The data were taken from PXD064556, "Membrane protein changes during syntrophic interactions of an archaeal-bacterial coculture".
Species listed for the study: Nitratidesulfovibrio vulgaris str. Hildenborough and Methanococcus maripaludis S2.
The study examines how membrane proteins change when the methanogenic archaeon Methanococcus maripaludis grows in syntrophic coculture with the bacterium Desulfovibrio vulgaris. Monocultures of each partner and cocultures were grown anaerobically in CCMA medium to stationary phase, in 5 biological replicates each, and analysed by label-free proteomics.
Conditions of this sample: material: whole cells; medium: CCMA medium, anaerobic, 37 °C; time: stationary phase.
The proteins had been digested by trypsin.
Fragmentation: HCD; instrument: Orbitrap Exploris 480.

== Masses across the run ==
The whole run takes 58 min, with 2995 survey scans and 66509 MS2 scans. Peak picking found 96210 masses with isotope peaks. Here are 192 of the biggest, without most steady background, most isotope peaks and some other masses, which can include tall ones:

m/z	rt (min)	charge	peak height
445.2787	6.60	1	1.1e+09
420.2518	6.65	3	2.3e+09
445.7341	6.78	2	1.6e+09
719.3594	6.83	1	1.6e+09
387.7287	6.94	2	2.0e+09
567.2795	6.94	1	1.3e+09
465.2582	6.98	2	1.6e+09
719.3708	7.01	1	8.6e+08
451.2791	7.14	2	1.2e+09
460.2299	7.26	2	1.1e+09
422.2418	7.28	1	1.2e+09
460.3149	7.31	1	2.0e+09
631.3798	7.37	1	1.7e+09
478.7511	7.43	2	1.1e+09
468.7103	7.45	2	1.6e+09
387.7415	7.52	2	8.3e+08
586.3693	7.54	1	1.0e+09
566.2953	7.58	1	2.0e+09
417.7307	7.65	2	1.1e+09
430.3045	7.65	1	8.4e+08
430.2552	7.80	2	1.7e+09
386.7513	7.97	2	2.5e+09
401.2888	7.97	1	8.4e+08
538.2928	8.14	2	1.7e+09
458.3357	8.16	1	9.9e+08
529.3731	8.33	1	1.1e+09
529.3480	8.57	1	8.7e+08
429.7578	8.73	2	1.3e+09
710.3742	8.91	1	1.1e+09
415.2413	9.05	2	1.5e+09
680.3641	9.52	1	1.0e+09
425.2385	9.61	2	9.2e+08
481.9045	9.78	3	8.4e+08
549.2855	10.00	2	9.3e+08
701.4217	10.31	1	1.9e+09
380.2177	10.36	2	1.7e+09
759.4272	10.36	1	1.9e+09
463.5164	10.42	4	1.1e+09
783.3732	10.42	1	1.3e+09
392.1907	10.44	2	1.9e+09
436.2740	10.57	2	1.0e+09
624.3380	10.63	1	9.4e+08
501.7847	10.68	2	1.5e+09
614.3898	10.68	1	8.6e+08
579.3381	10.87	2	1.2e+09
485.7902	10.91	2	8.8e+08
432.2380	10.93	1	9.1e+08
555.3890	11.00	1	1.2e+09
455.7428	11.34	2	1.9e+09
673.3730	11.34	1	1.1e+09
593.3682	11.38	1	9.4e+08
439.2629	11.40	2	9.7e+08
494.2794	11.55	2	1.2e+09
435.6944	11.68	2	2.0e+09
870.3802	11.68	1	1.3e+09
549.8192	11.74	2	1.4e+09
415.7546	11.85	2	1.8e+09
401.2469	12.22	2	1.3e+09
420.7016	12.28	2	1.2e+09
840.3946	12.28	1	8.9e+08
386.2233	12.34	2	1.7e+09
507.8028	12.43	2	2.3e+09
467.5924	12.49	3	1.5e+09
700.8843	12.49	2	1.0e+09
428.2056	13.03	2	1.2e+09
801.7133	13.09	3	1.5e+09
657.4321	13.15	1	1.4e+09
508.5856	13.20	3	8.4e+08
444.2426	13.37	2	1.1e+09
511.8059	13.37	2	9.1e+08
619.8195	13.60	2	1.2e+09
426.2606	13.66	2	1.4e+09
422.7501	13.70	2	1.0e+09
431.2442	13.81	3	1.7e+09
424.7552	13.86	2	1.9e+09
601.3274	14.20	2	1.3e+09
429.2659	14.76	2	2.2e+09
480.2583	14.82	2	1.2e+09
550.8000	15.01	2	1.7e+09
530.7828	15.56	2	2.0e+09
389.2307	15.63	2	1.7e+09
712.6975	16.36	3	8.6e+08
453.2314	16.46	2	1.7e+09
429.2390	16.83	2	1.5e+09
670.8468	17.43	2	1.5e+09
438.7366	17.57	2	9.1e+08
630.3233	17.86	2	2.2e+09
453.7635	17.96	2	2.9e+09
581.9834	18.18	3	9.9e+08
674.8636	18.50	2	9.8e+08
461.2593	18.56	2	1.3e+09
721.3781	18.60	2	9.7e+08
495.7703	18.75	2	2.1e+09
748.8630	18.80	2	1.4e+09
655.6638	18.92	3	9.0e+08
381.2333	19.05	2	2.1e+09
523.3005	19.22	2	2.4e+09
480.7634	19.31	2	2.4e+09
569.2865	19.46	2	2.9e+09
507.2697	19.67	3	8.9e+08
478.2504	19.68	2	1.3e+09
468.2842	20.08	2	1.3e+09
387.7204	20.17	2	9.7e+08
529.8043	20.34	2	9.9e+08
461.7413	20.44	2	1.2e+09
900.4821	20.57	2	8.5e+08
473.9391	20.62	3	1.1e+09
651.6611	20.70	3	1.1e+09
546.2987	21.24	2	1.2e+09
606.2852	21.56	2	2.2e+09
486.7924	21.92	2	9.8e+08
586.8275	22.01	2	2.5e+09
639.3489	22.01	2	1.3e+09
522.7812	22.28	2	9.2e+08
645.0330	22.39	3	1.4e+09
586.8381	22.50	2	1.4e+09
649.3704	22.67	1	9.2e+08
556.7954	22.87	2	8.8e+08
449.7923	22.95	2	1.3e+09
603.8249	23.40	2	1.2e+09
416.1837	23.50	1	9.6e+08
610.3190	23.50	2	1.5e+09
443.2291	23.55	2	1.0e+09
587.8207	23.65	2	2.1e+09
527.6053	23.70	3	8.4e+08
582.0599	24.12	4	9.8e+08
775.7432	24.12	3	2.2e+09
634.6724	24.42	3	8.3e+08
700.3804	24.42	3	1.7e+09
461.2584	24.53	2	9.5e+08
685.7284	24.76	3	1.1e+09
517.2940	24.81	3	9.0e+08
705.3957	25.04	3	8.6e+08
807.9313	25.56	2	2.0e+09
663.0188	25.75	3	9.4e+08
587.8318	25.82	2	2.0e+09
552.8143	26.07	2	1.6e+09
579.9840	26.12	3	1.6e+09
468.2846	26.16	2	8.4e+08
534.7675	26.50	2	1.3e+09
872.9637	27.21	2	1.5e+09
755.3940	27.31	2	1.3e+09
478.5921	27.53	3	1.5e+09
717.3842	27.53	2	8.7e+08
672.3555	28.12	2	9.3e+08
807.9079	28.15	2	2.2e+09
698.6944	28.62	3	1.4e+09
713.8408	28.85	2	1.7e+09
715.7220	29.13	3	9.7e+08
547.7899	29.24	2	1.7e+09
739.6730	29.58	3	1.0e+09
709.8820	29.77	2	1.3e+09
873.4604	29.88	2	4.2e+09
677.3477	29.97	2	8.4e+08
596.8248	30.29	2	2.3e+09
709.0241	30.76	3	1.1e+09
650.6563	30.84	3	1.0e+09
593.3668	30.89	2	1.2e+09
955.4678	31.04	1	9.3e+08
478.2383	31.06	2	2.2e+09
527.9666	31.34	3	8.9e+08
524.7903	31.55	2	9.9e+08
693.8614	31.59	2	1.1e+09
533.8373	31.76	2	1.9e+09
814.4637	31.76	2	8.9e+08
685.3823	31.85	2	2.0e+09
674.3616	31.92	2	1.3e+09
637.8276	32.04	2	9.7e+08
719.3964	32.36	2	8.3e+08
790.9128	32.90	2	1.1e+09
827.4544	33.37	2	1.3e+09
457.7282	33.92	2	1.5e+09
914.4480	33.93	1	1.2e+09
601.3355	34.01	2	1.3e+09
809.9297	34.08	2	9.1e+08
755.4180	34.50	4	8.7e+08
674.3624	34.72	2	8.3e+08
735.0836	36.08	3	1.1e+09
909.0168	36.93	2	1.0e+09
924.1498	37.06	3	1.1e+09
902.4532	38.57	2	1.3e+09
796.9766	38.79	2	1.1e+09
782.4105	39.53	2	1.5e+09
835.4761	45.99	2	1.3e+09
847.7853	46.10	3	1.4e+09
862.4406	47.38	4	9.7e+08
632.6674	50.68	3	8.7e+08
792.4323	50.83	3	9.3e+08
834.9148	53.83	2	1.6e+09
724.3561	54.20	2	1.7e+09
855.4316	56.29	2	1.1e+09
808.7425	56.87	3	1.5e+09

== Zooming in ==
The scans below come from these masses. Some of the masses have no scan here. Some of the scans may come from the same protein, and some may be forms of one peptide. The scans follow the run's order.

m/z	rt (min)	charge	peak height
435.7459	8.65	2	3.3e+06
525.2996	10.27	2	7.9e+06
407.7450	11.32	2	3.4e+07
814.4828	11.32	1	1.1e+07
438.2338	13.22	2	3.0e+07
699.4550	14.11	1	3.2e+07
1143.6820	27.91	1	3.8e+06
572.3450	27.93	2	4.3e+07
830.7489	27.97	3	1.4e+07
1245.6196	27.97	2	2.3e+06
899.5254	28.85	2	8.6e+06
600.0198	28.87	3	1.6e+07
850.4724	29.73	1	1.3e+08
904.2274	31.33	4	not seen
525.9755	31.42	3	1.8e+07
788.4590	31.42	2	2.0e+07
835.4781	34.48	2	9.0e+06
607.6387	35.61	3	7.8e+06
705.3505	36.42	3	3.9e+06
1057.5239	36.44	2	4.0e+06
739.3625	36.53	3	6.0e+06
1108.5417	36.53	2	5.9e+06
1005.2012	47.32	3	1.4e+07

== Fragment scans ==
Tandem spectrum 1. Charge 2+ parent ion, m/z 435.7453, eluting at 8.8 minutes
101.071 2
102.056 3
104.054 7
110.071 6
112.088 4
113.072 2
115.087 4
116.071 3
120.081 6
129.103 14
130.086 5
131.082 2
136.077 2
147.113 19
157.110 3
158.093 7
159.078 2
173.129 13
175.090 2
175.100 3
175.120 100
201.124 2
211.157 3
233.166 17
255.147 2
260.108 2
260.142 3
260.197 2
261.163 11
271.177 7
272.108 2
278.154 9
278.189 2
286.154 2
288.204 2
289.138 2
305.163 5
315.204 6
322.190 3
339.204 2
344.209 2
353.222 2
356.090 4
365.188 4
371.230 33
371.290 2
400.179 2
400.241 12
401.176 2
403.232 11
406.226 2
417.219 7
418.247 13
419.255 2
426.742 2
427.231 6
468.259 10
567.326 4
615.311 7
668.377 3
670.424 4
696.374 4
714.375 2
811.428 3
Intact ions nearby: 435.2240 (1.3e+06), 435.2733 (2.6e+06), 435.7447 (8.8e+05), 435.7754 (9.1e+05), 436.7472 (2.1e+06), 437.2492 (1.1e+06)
Peak assignments: imm(E) (102.056) | imm(R-NH3) (112.088) | y1-H2O (157.110) | y1-NH3 (158.093) | y1 (175.120) | y2-H2O (286.154) | y3 (403.232) | precursor-H2O^2 (426.742) | precursor-NH3^2 (427.231) | b4 (468.259) | b5 (567.326) | y5 (615.311) | a6 (668.377) | b6 (696.374) | y6 (714.375)
Sequence: RVPDVER (0.99)

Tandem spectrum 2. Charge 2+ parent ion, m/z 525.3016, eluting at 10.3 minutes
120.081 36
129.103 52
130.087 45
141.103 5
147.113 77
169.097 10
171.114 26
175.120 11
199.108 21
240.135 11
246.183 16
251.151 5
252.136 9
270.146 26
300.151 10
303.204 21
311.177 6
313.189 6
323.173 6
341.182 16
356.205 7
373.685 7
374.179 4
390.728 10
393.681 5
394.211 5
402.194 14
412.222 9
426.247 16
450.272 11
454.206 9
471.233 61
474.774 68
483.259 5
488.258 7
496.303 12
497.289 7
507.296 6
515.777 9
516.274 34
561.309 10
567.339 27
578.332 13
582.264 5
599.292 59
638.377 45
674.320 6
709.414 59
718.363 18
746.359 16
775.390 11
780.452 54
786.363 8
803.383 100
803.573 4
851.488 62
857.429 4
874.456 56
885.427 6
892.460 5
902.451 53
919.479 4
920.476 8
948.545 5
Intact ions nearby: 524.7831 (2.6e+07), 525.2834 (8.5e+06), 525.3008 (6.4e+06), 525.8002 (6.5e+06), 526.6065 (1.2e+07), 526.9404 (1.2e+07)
Peak assignments: a2 (171.114) | y1 (175.120) | b2 (199.108) | internal PAA (240.135) | b3-H2O (252.136) | b3 (270.146) | y6-NH3^2 (311.177) | a4 (313.189) | b4-H2O (323.173) | b4 (341.182) | y8^2 (390.728) | b5-H2O (394.211) | b5 (412.222) | y9^2 (426.247) | y10^2 (474.774) | b6 (483.259) | y4 (496.303) | y5 (567.339) | y6 (638.377) | y7 (709.414) | y8 (780.452) | y9 (851.488) | y10 (948.545)
Sequence: TPAAAAAHIAR (0.99)
Looks chimeric with: RAQDQFGVK, charge 2, m/z 524.78; its peaks: y1 (147.113) | y2 (246.183) | y3 (303.204) | b3 (356.205) | y4 (450.272) | b4 (471.233) | y5 (578.332) | b5 (599.292) | b6 (746.359) | b7 (803.383) | y8 (892.460) | b8 (902.451)

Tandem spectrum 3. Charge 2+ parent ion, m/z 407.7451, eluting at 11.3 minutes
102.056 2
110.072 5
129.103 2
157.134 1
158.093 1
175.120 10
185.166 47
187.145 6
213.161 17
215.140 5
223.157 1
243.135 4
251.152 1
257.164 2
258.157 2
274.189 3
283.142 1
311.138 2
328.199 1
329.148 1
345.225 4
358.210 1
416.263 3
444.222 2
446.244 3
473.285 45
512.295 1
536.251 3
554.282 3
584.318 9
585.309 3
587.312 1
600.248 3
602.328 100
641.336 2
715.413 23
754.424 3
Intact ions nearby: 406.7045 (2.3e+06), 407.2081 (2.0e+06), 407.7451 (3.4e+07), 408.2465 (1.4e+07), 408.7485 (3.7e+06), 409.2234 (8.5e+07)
Peak assignments: imm(E) (102.056) | y1-NH3 (158.093) | y1 (175.120) | a2 (185.166) | b2 (213.161) | internal LE-CO (215.140) | internal LE (243.135) | y2-NH3 (257.164) | y2 (274.189) | y3-NH3 (328.199) | internal EGAA (329.148) | y3 (345.225) | y7^2 (358.210) | y4 (416.263) | y5 (473.285) | y6-H2O (584.318) | y6 (602.328) | y7 (715.413)
Sequence: VLEGAAVR (0.99)

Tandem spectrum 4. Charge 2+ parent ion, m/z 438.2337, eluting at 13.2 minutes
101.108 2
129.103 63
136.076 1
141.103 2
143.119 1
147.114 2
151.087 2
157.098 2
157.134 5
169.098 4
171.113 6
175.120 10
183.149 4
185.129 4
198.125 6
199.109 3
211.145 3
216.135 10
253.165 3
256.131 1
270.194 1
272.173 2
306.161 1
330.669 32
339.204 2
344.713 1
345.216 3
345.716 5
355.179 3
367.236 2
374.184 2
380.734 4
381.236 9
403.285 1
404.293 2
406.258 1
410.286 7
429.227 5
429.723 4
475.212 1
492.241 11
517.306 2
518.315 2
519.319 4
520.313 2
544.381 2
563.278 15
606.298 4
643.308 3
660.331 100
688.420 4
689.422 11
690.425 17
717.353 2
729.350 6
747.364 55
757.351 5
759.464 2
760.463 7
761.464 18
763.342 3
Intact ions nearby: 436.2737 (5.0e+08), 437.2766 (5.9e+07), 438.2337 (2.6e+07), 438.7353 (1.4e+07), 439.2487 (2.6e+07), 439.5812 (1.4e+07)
Peak assignments: a1 (101.108) | internal PA-CO (141.103) | internal PA (169.098) | y1 (175.120) | b2-H2O (198.125) | b2-NH3 (199.109) | b2 (216.135) | internal SPA (256.131) | y2 (306.161) | y5^2 (330.669) | internal PAW (355.179) | y6^2 (374.184) | precursor-H2O^2 (429.227) | precursor-NH3^2 (429.723) | y3-NH3 (475.212) | y3 (492.241) | y4 (563.278) | y5-NH3 (643.308) | y5 (660.331) | y6-H2O (729.350) | y6 (747.364)
Sequence: KSPAWMR (0.99)

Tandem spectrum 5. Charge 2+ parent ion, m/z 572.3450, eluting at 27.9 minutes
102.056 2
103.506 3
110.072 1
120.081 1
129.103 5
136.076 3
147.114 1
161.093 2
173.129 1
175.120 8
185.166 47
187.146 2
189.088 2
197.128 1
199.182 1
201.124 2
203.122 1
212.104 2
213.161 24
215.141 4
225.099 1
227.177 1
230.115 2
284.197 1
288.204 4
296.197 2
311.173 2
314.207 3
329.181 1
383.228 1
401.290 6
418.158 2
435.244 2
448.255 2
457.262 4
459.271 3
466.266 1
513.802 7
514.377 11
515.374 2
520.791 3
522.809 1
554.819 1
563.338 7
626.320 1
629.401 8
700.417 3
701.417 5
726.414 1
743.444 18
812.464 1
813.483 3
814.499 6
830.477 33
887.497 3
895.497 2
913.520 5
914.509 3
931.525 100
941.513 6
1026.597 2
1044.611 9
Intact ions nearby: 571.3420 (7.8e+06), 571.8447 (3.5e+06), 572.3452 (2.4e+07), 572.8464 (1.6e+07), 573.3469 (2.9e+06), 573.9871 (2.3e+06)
Peak assignments: internal TS-CO (161.093) | y1 (175.120) | a2 (185.166) | internal LT-CO (187.146) | internal TS (189.088) | internal LT-H2O (197.128) | internal LL-CO (199.182) | b2 (213.161) | internal LT (215.141) | internal LL (227.177) | y2 (288.204) | b3-H2O (296.197) | b3 (314.207) | b4-H2O (383.228) | y3 (401.290) | internal TSND (418.158) | y8-H2O^2 (457.262) | y8^2 (466.266) | y9-H2O^2 (513.802) | y4 (514.377) | y9^2 (522.809) | precursor-H2O^2 (563.338) | y5 (629.401) | y6-NH3 (726.414) | y6 (743.444) | y7-H2O (812.464) | y7 (830.477) | y8-H2O (913.520) | y8 (931.525) | y9-H2O (1026.597) | y9 (1044.611)
Sequence: VLTSNDLLIR (0.99)
Looks chimeric with: GATVIQLGNLR, charge 2, m/z 571.34; its peaks: b3 (230.115) | b4 (329.181) | y4 (459.271) | y6 (700.417)

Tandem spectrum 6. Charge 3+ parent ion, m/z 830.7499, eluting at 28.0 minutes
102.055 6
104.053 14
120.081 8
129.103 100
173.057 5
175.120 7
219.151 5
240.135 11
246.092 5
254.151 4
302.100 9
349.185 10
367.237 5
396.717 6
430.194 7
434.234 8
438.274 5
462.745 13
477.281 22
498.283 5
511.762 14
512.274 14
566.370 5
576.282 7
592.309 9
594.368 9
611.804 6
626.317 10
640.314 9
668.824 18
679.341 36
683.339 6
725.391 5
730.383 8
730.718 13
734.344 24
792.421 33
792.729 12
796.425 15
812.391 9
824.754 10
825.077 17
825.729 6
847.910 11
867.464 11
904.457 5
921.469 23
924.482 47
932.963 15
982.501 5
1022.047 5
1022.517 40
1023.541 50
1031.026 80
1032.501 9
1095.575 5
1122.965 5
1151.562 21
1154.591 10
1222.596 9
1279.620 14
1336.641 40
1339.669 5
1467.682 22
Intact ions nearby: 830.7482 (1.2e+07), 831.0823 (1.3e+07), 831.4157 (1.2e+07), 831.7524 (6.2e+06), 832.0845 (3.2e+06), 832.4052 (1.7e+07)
Peak assignments: imm(E) (102.055) | imm(M) (104.053) | b2 (173.057) | y1 (175.120) | internal MGG (246.092) | internal PVG (254.151) | b3 (302.100) | y3 (349.185) | internal PVGL (367.237) | y7^2 (396.717) | b4 (430.194) | b9^2 (434.234) | internal PVGLA (438.274) | b10^2 (462.745) | y4 (477.281) | y9^2 (511.762) | y10^2 (576.282) | y5 (592.309) | y11^2 (611.804) | b6 (626.317) | y12^2 (640.314) | y13^2 (668.824) | y6 (679.341) | b7 (683.339) | y22^3 (730.383) | y22^3 isotope (730.718) | y14^2 (734.344) | y7 (792.421) | b8 (796.425) | y16^2 (812.391) | precursor-NH3^3 (825.077) | y17^2 (847.910) | b9 (867.464) | y18^2 (904.457) | y8 (921.469) | b10 (924.482) | y19^2 (932.963) | y20^2 (982.501) | y9 (1022.517) | y21^2 (1031.026) | y10 (1151.562) | b12 (1154.591) | y11 (1222.596) | y12 (1279.620) | y13 (1336.641) | b15 (1339.669) | y14 (1467.682)
Sequence: DGEKPVGLAGVMGGAETEISDKSSR (0.99)

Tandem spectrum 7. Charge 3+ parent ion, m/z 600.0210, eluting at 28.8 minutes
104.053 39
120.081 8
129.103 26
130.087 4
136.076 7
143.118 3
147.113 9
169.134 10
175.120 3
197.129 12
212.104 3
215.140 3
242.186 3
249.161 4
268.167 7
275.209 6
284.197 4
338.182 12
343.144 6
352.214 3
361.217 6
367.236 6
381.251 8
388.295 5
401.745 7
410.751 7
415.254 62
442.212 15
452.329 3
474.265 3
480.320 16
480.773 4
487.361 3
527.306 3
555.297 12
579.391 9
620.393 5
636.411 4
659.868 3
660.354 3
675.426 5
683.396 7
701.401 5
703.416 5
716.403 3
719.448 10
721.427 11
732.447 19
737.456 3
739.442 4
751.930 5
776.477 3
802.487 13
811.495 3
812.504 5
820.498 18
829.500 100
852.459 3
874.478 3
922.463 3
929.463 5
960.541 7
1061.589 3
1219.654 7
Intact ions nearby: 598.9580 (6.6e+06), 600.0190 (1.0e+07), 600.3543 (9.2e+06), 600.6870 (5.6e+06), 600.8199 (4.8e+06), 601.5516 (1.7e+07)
Peak assignments: imm(M) (104.053) | y1-H2O (129.103) | y1-NH3 (130.087) | y1 (147.113) | a2 (169.134) | b2 (197.129) | internal PGG (212.104) | internal IK (242.186) | internal PVA (268.167) | y2 (275.209) | internal VAL (284.197) | internal MPGG (343.144) | b4 (367.236) | internal PVAL (381.251) | y3 (388.295) | y8^2 (415.254) | internal PGGMV (442.212) | b5 (480.320) | y9^2 (480.773) | y4 (487.361) | internal PGGMVI (555.297) | b6 (579.391) | b7 (636.411) | y13^2 (659.868) | y6 (675.426) | y14^2 (716.403) | b8-H2O (719.448) | y7 (732.447) | b8 (737.456) | y15^2 (751.930) | b9-H2O (820.498) | y8 (829.500) | y9 (960.541) | y10 (1061.589) | y12 (1219.654)
Sequence: VPVALVGTTMPGGMVIKK (0.99)

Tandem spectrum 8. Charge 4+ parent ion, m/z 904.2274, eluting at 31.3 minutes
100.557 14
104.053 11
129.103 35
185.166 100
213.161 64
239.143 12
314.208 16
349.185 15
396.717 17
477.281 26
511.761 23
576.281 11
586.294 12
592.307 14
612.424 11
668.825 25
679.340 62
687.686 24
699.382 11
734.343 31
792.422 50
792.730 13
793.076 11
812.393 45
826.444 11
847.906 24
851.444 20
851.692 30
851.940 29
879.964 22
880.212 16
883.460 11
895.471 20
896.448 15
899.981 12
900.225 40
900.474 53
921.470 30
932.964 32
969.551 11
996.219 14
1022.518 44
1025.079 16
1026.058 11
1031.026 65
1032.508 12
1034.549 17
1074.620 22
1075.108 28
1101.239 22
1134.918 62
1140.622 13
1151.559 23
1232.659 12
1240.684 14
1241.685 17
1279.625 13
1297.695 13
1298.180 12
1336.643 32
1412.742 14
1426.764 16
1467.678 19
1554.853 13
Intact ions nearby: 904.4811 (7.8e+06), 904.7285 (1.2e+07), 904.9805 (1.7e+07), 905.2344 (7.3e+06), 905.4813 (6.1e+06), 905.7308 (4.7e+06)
Peak assignments: -
Sequence: no confident match

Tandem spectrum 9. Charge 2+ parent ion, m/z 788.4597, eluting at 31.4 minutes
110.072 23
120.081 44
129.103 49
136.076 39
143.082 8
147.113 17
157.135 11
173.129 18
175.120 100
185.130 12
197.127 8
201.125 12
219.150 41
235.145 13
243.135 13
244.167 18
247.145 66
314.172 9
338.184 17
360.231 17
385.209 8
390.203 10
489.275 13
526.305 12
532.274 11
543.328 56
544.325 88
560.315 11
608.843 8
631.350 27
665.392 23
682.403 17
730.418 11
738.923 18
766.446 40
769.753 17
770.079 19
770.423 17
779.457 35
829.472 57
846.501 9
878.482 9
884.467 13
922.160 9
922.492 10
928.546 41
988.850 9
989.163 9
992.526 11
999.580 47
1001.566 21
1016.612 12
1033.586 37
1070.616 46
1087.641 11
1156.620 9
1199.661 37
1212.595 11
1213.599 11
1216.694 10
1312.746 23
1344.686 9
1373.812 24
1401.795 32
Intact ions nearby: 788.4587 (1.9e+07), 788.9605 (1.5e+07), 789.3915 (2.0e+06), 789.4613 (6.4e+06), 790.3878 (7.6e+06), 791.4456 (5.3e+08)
Peak assignments: imm(F) (120.081) | internal AA (143.082) | y1 (175.120) | a2 (219.150) | internal LE (243.135) | b2 (247.145) | internal LEA (314.172) | b3 (360.231) | internal LEAA (385.209) | internal FLE (390.203) | b4 (489.275) | y5-NH3 (526.305) | y5 (543.328) | y10^2 (544.325) | b5 (560.315) | y11^2 (608.843) | b6 (631.350) | y12^2 (665.392) | y6-NH3 (682.403) | b7 (730.418) | y13^2 (738.923) | precursor-H2O^2 (779.457) | y7-NH3 (829.472) | y7 (846.501) | y8-NH3 (928.546) | y9-NH3 (999.580) | y9 (1016.612) | b9 (1033.586) | y10-NH3 (1070.616) | y10 (1087.641) | y11-NH3 (1199.661) | y11 (1216.694) | y12-NH3 (1312.746) | b13 (1401.795)
Sequence: VFLEAAVFRPGTIR (0.99)

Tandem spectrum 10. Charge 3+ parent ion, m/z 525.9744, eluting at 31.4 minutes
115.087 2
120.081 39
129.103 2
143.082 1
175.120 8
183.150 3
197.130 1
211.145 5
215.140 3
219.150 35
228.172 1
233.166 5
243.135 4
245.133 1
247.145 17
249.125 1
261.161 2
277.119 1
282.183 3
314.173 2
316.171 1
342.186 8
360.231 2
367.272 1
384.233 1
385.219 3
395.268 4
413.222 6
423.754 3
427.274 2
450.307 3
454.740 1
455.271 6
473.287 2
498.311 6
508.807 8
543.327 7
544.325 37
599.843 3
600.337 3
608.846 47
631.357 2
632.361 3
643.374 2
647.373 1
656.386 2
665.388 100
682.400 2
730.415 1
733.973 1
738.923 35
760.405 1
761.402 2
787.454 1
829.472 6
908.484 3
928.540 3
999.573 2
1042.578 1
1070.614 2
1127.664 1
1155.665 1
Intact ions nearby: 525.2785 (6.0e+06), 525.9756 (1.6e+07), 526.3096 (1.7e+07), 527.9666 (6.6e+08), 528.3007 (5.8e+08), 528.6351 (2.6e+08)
The same neutral mass as scan 9, at another charge and at about the same time. Recurring here: scan 9's b3, b7, y1, y5, y10^2, y11^2, y12^2 and y13^2.
Peak assignments: internal AA-CO (115.087) | imm(F) (120.081) | internal AA (143.082) | y1 (175.120) | internal TI-H2O (197.130) | internal TI (215.140) | a2 (219.150) | internal FL-CO (233.166) | internal LE (243.135) | b2 (247.145) | internal FL (261.161) | internal LEA (314.173) | b3 (360.231) | y7^2 (423.754) | y8^2 (473.287) | y9^2 (508.807) | y5 (543.327) | y10^2 (544.325) | y11-H2O^2 (599.843) | y11-NH3^2 (600.337) | y11^2 (608.846) | y12-H2O^2 (656.386) | y12^2 (665.388) | y6-NH3 (682.400) | b7 (730.415) | y13^2 (738.923) | y7-NH3 (829.472) | y8-NH3 (928.540) | y9-NH3 (999.573) | y10-NH3 (1070.614)
Sequence: VFLEAAVFRPGTIR (0.99)

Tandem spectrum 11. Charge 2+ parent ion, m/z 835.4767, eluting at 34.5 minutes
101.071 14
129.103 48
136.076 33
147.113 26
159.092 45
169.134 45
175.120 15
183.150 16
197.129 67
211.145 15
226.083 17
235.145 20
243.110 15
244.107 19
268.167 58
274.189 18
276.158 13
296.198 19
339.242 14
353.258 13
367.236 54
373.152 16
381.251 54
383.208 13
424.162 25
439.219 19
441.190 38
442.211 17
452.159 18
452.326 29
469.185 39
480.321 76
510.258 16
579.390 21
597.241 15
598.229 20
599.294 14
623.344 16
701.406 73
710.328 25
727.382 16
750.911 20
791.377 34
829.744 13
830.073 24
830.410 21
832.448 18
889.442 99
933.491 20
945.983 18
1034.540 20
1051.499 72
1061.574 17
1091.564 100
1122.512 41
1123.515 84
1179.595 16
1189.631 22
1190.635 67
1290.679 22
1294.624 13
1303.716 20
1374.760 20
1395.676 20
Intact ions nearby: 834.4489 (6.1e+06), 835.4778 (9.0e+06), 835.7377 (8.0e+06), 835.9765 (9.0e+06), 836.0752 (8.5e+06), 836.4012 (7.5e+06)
Against scan 7, the neutral mass is about 128.10 Da lighter. The peaks in common include that scan's b2, b4, b5, b6 and y1. Moved by the same mass: scan 7's y8 to 701.406 (y7 here), y9 to 832.448 (y8 here), y10 to 933.491 (y9 here), y12 to 1091.564 (y11 here).
Peak assignments: y1-H2O (129.103) | y1 (147.113) | a2 (169.134) | b2 (197.129) | internal PVA (268.167) | b3 (296.198) | a4 (339.242) | b4 (367.236) | internal PVAL (381.251) | internal PGGMV (442.211) | a5 (452.326) | b5 (480.321) | b6 (579.390) | y7 (701.406) | y8 (832.448) | y9 (933.491) | y10 (1034.540) | y11 (1091.564) | y12 (1190.635) | y13 (1303.716) | y14 (1374.760)
Sequence: VPVALVGTTMPGGMVIK (0.99)
Looks chimeric with: QNGWEIPVWTDKPESDIAYEK, charge 3, m/z 835.74; its peaks: b2 (243.110) | y2 (276.158) | y3 (439.219) | y4 (510.258) | y5 (623.344) | y9 (1051.499) | y10 (1179.595) | y11 (1294.624) | y12 (1395.676)

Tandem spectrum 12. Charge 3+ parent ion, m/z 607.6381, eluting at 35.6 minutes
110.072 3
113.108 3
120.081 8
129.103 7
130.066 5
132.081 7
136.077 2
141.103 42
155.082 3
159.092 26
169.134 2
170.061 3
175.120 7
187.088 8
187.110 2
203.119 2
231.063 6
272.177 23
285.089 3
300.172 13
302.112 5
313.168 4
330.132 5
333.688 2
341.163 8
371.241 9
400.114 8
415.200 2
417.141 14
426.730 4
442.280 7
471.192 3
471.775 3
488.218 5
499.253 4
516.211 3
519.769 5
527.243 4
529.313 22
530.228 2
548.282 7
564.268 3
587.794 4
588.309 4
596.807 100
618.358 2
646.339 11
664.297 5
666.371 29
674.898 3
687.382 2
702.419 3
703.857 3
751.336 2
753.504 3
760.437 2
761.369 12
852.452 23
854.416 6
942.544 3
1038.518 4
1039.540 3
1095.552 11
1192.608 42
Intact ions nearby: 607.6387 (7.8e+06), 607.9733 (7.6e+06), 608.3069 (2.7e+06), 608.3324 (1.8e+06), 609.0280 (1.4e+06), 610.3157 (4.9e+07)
Peak assignments: imm(H) (110.072) | internal PG (155.082) | imm(W) (159.092) | y1 (175.120) | internal DD (231.063) | a2 (272.177) | b2 (300.172) | internal DDV (330.132) | y6^2 (333.688) | internal PGW (341.163) | y3 (371.241) | b3 (415.200) | internal WDD (417.141) | y7^2 (426.730) | y4 (442.280) | internal WDDV (516.211) | y8^2 (519.769) | internal PGWW (527.243) | y5 (529.313) | b4 (530.228) | y9^2 (548.282) | y10^2 (596.807) | y11^2 (646.339) | y6 (666.371) | y12^2 (703.857) | internal PGWWHS (751.336) | y13^2 (761.369) | y7 (852.452) | y14^2 (854.416) | y9 (1095.552) | y10 (1192.608)
Sequence: IWDDVPGWWHSAPVR (0.99)

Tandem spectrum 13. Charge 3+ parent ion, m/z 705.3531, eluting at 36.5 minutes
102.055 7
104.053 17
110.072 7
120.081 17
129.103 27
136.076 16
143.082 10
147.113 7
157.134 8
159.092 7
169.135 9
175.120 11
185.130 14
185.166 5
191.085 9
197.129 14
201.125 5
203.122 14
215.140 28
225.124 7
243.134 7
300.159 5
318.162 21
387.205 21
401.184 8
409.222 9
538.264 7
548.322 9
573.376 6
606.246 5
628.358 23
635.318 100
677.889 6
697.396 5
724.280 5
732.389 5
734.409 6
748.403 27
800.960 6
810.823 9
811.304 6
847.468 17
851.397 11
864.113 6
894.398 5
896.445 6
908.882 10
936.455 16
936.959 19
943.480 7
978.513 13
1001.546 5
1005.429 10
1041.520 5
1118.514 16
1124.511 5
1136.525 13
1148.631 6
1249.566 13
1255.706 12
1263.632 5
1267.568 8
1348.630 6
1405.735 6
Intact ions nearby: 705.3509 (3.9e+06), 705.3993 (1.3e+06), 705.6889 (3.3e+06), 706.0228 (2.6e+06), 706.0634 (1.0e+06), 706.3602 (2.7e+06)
Peak assignments: a1 (102.055) | imm(M) (104.053) | imm(H) (110.072) | imm(F) (120.081) | y1 (175.120) | a2 (215.140) | b2-H2O (225.124) | b2 (243.134) | b3 (300.159) | y5^2 (318.162) | y3 (409.222) | y4 (538.264) | y5 (635.318) | y6 (748.403) | y7 (847.468) | b8 (851.397) | y17^2 (936.455) | y17^2 isotope (936.959) | y8 (978.513) | b10-H2O (1005.429) | b11-H2O (1118.514) | b11 (1136.525) | b12-H2O (1249.566) | b12 (1267.568) | b13-H2O (1348.630)
Sequence: ELGLGEDHDGIMVLPESFR (0.99)

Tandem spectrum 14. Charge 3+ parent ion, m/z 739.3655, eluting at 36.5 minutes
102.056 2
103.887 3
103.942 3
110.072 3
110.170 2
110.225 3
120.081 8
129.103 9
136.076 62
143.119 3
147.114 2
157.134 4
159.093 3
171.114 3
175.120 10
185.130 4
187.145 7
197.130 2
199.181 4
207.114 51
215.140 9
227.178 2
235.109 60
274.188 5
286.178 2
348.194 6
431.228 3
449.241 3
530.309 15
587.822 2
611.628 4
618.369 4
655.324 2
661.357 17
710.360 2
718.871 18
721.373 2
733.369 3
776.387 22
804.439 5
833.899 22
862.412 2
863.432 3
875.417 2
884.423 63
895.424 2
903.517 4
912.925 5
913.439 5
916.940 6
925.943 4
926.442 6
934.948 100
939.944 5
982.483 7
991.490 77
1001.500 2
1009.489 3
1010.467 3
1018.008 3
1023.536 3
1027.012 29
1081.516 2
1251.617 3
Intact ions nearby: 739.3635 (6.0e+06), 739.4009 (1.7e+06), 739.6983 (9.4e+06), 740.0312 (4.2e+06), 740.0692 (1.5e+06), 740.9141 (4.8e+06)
Peak assignments: imm(F) (120.081) | imm(Y) (136.076) | internal AL-CO (157.134) | imm(W) (159.093) | y1 (175.120) | internal AL (185.130) | internal LT-CO (187.145) | internal LT-H2O (197.130) | a2 (207.114) | internal LT (215.140) | b2 (235.109) | internal ALT (286.178) | b3 (348.194) | b4-H2O (431.228) | b4 (449.241) | y8^2 (530.309) | y9^2 (587.822) | y10^2 (661.357) | y11-NH3^2 (710.360) | y11^2 (718.871) | y12^2 (776.387) | y6 (804.439) | y13^2 (833.899) | y14-H2O^2 (875.417) | y14^2 (884.423) | y7 (903.517) | y15-H2O^2 (925.943) | y15-NH3^2 (926.442) | y15^2 (934.948) | y16-H2O^2 (982.483) | y16^2 (991.490) | y17-H2O^2 (1018.008) | y17^2 (1027.012)
Sequence: YALTTDDDFDRVWTQTLR (0.99)

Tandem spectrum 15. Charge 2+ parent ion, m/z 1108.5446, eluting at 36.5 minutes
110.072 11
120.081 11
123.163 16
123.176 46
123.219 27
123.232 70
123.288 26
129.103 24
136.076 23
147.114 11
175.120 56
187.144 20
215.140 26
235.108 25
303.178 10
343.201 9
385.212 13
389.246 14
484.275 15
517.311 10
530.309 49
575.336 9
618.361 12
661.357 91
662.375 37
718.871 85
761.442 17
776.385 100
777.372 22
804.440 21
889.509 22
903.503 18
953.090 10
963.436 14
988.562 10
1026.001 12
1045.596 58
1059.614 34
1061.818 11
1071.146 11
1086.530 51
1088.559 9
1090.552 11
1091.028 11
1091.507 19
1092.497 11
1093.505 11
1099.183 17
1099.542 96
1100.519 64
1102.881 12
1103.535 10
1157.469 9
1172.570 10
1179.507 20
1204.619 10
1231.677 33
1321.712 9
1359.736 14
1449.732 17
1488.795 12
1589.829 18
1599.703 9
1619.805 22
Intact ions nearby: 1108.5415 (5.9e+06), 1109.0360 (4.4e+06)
The same neutral mass as scan 14, in a different charge state and at about the same time. Recurring here: that scan's b2, y1, y6, y7, y10^2, y11^2 and y12^2.
Peak assignments: imm(F) (120.081) | imm(Y) (136.076) | y1 (175.120) | b2 (235.108) | internal QTL (343.201) | y4 (517.311) | y5 (618.361) | y10^2 (661.357) | y11^2 (718.871) | y12^2 (776.385) | y6 (804.440) | y7 (903.503) | y8 (1059.614) | precursor-H2O^2 (1099.542) | b10 (1157.469) | y10 (1321.712)
Sequence: YALTTDDDFDRVWTQTLR (0.99)
Looks chimeric with: TLLDGQTEQWGVQVSSVELK, charge 2, m/z 1109.08; its peaks: y1 (147.114) | b2 (215.140) | y6 (662.375) | y7 (761.442) | y8 (889.509) | y10 (1045.596) | b10 (1172.570) | y11 (1231.677) | y12 (1359.736) | y14 (1589.829)

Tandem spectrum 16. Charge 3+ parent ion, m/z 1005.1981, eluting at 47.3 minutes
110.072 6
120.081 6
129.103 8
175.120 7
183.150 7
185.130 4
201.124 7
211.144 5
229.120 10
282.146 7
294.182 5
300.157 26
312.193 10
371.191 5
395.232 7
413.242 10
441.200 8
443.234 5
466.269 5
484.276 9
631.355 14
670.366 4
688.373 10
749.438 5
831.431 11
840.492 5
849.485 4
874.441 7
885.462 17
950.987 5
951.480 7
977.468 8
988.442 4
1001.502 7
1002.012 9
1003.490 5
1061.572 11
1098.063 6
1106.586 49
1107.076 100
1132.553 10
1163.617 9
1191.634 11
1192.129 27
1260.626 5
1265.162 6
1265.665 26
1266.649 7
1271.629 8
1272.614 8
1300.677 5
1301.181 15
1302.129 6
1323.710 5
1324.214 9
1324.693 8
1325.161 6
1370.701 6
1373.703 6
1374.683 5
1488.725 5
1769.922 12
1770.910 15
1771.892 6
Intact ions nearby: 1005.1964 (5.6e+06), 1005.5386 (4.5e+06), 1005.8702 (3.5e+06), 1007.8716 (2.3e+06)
Peak assignments: imm(F) (120.081) | y1 (175.120) | internal LP-CO (183.150) | internal AL (185.130) | a2 (201.124) | internal LP (211.144) | b2 (229.120) | b3-H2O (282.146) | internal PLT-H2O (294.182) | b3 (300.157) | internal PLT (312.193) | b4-H2O (395.232) | b4 (413.242) | internal PLTM (443.234) | b5-H2O (466.269) | b5 (484.276) | b6 (631.355) | b7-H2O (670.366) | b7 (688.373) | y9 (874.441) | y17^2 (885.462) | y18^2 (950.987) | y18^2 isotope (951.480) | y19^2 (1001.502) | y19^2 isotope (1002.012) | y10 (1003.490) | b20-NH3^2 (1061.572) | y21-NH3^2 (1098.063) | y21^2 (1106.586) | b23^2 (1191.634) | b23^2 isotope (1192.129) | y12 (1260.626) | y24^2 (1265.162) | y24^2 isotope (1265.665) | y25^2 (1300.677) | y25^2 isotope (1301.181) | y13 (1373.703) | y14 (1488.725) | y17 (1769.922)
Sequence: EVALAFGLPLTMPALDLKEEGADASNALR selected as M+1 (0.99)

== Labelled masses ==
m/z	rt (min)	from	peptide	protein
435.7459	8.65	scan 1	RVPDVER	Transferase (Q72F66)
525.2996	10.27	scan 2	TPAAAAAHIAR	Transferase (Q72F66)
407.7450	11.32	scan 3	VLEGAAVR	pheT
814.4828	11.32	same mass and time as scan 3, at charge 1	VLEGAAVR	pheT
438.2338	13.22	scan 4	KSPAWMR	pheT
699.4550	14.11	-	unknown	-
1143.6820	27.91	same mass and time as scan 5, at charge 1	VLTSNDLLIR	pheT
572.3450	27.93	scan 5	VLTSNDLLIR	pheT
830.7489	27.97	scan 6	DGEKPVGLAGVMGGAETEISDKSSR	pheT
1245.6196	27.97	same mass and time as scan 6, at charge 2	DGEKPVGLAGVMGGAETEISDKSSR	pheT
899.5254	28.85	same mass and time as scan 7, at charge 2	VPVALVGTTMPGGMVIKK	pheT
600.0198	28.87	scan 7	VPVALVGTTMPGGMVIKK	pheT
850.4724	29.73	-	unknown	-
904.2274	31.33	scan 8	unknown	-
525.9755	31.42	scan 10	VFLEAAVFRPGTIR	pheT
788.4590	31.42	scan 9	VFLEAAVFRPGTIR	pheT
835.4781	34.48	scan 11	VPVALVGTTMPGGMVIK	pheT
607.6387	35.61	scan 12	IWDDVPGWWHSAPVR	Transferase (Q72F66)
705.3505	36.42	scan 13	ELGLGEDHDGIMVLPESFR	pheT
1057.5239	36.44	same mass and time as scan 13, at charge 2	ELGLGEDHDGIMVLPESFR	pheT
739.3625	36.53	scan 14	YALTTDDDFDRVWTQTLR	Transferase (Q72F66)
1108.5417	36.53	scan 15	YALTTDDDFDRVWTQTLR	Transferase (Q72F66)
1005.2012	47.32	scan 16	EVALAFGLPLTMPALDLKEEGADASNALR selected as M+1	pheT

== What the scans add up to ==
- Scans 1, 2, 12, 14 and 15: 4 peptides of Transferase (DVU_0348, Q72F66, Nitratidesulfovibrio vulgaris). These scans cover residues 449-455, 520-545 and 555-572 of its 574 residues.
- Scans 3, 4, 5, 6, 7, 9, 10, 11, 13 and 16: 9 peptides of Phenylalanine--tRNA ligase beta subunit (pheT, Q728S0, Nitratidesulfovibrio vulgaris). These scans cover residues 90-107, 124-142, 178-206, 222-236 and 298-346 of its 798 residues.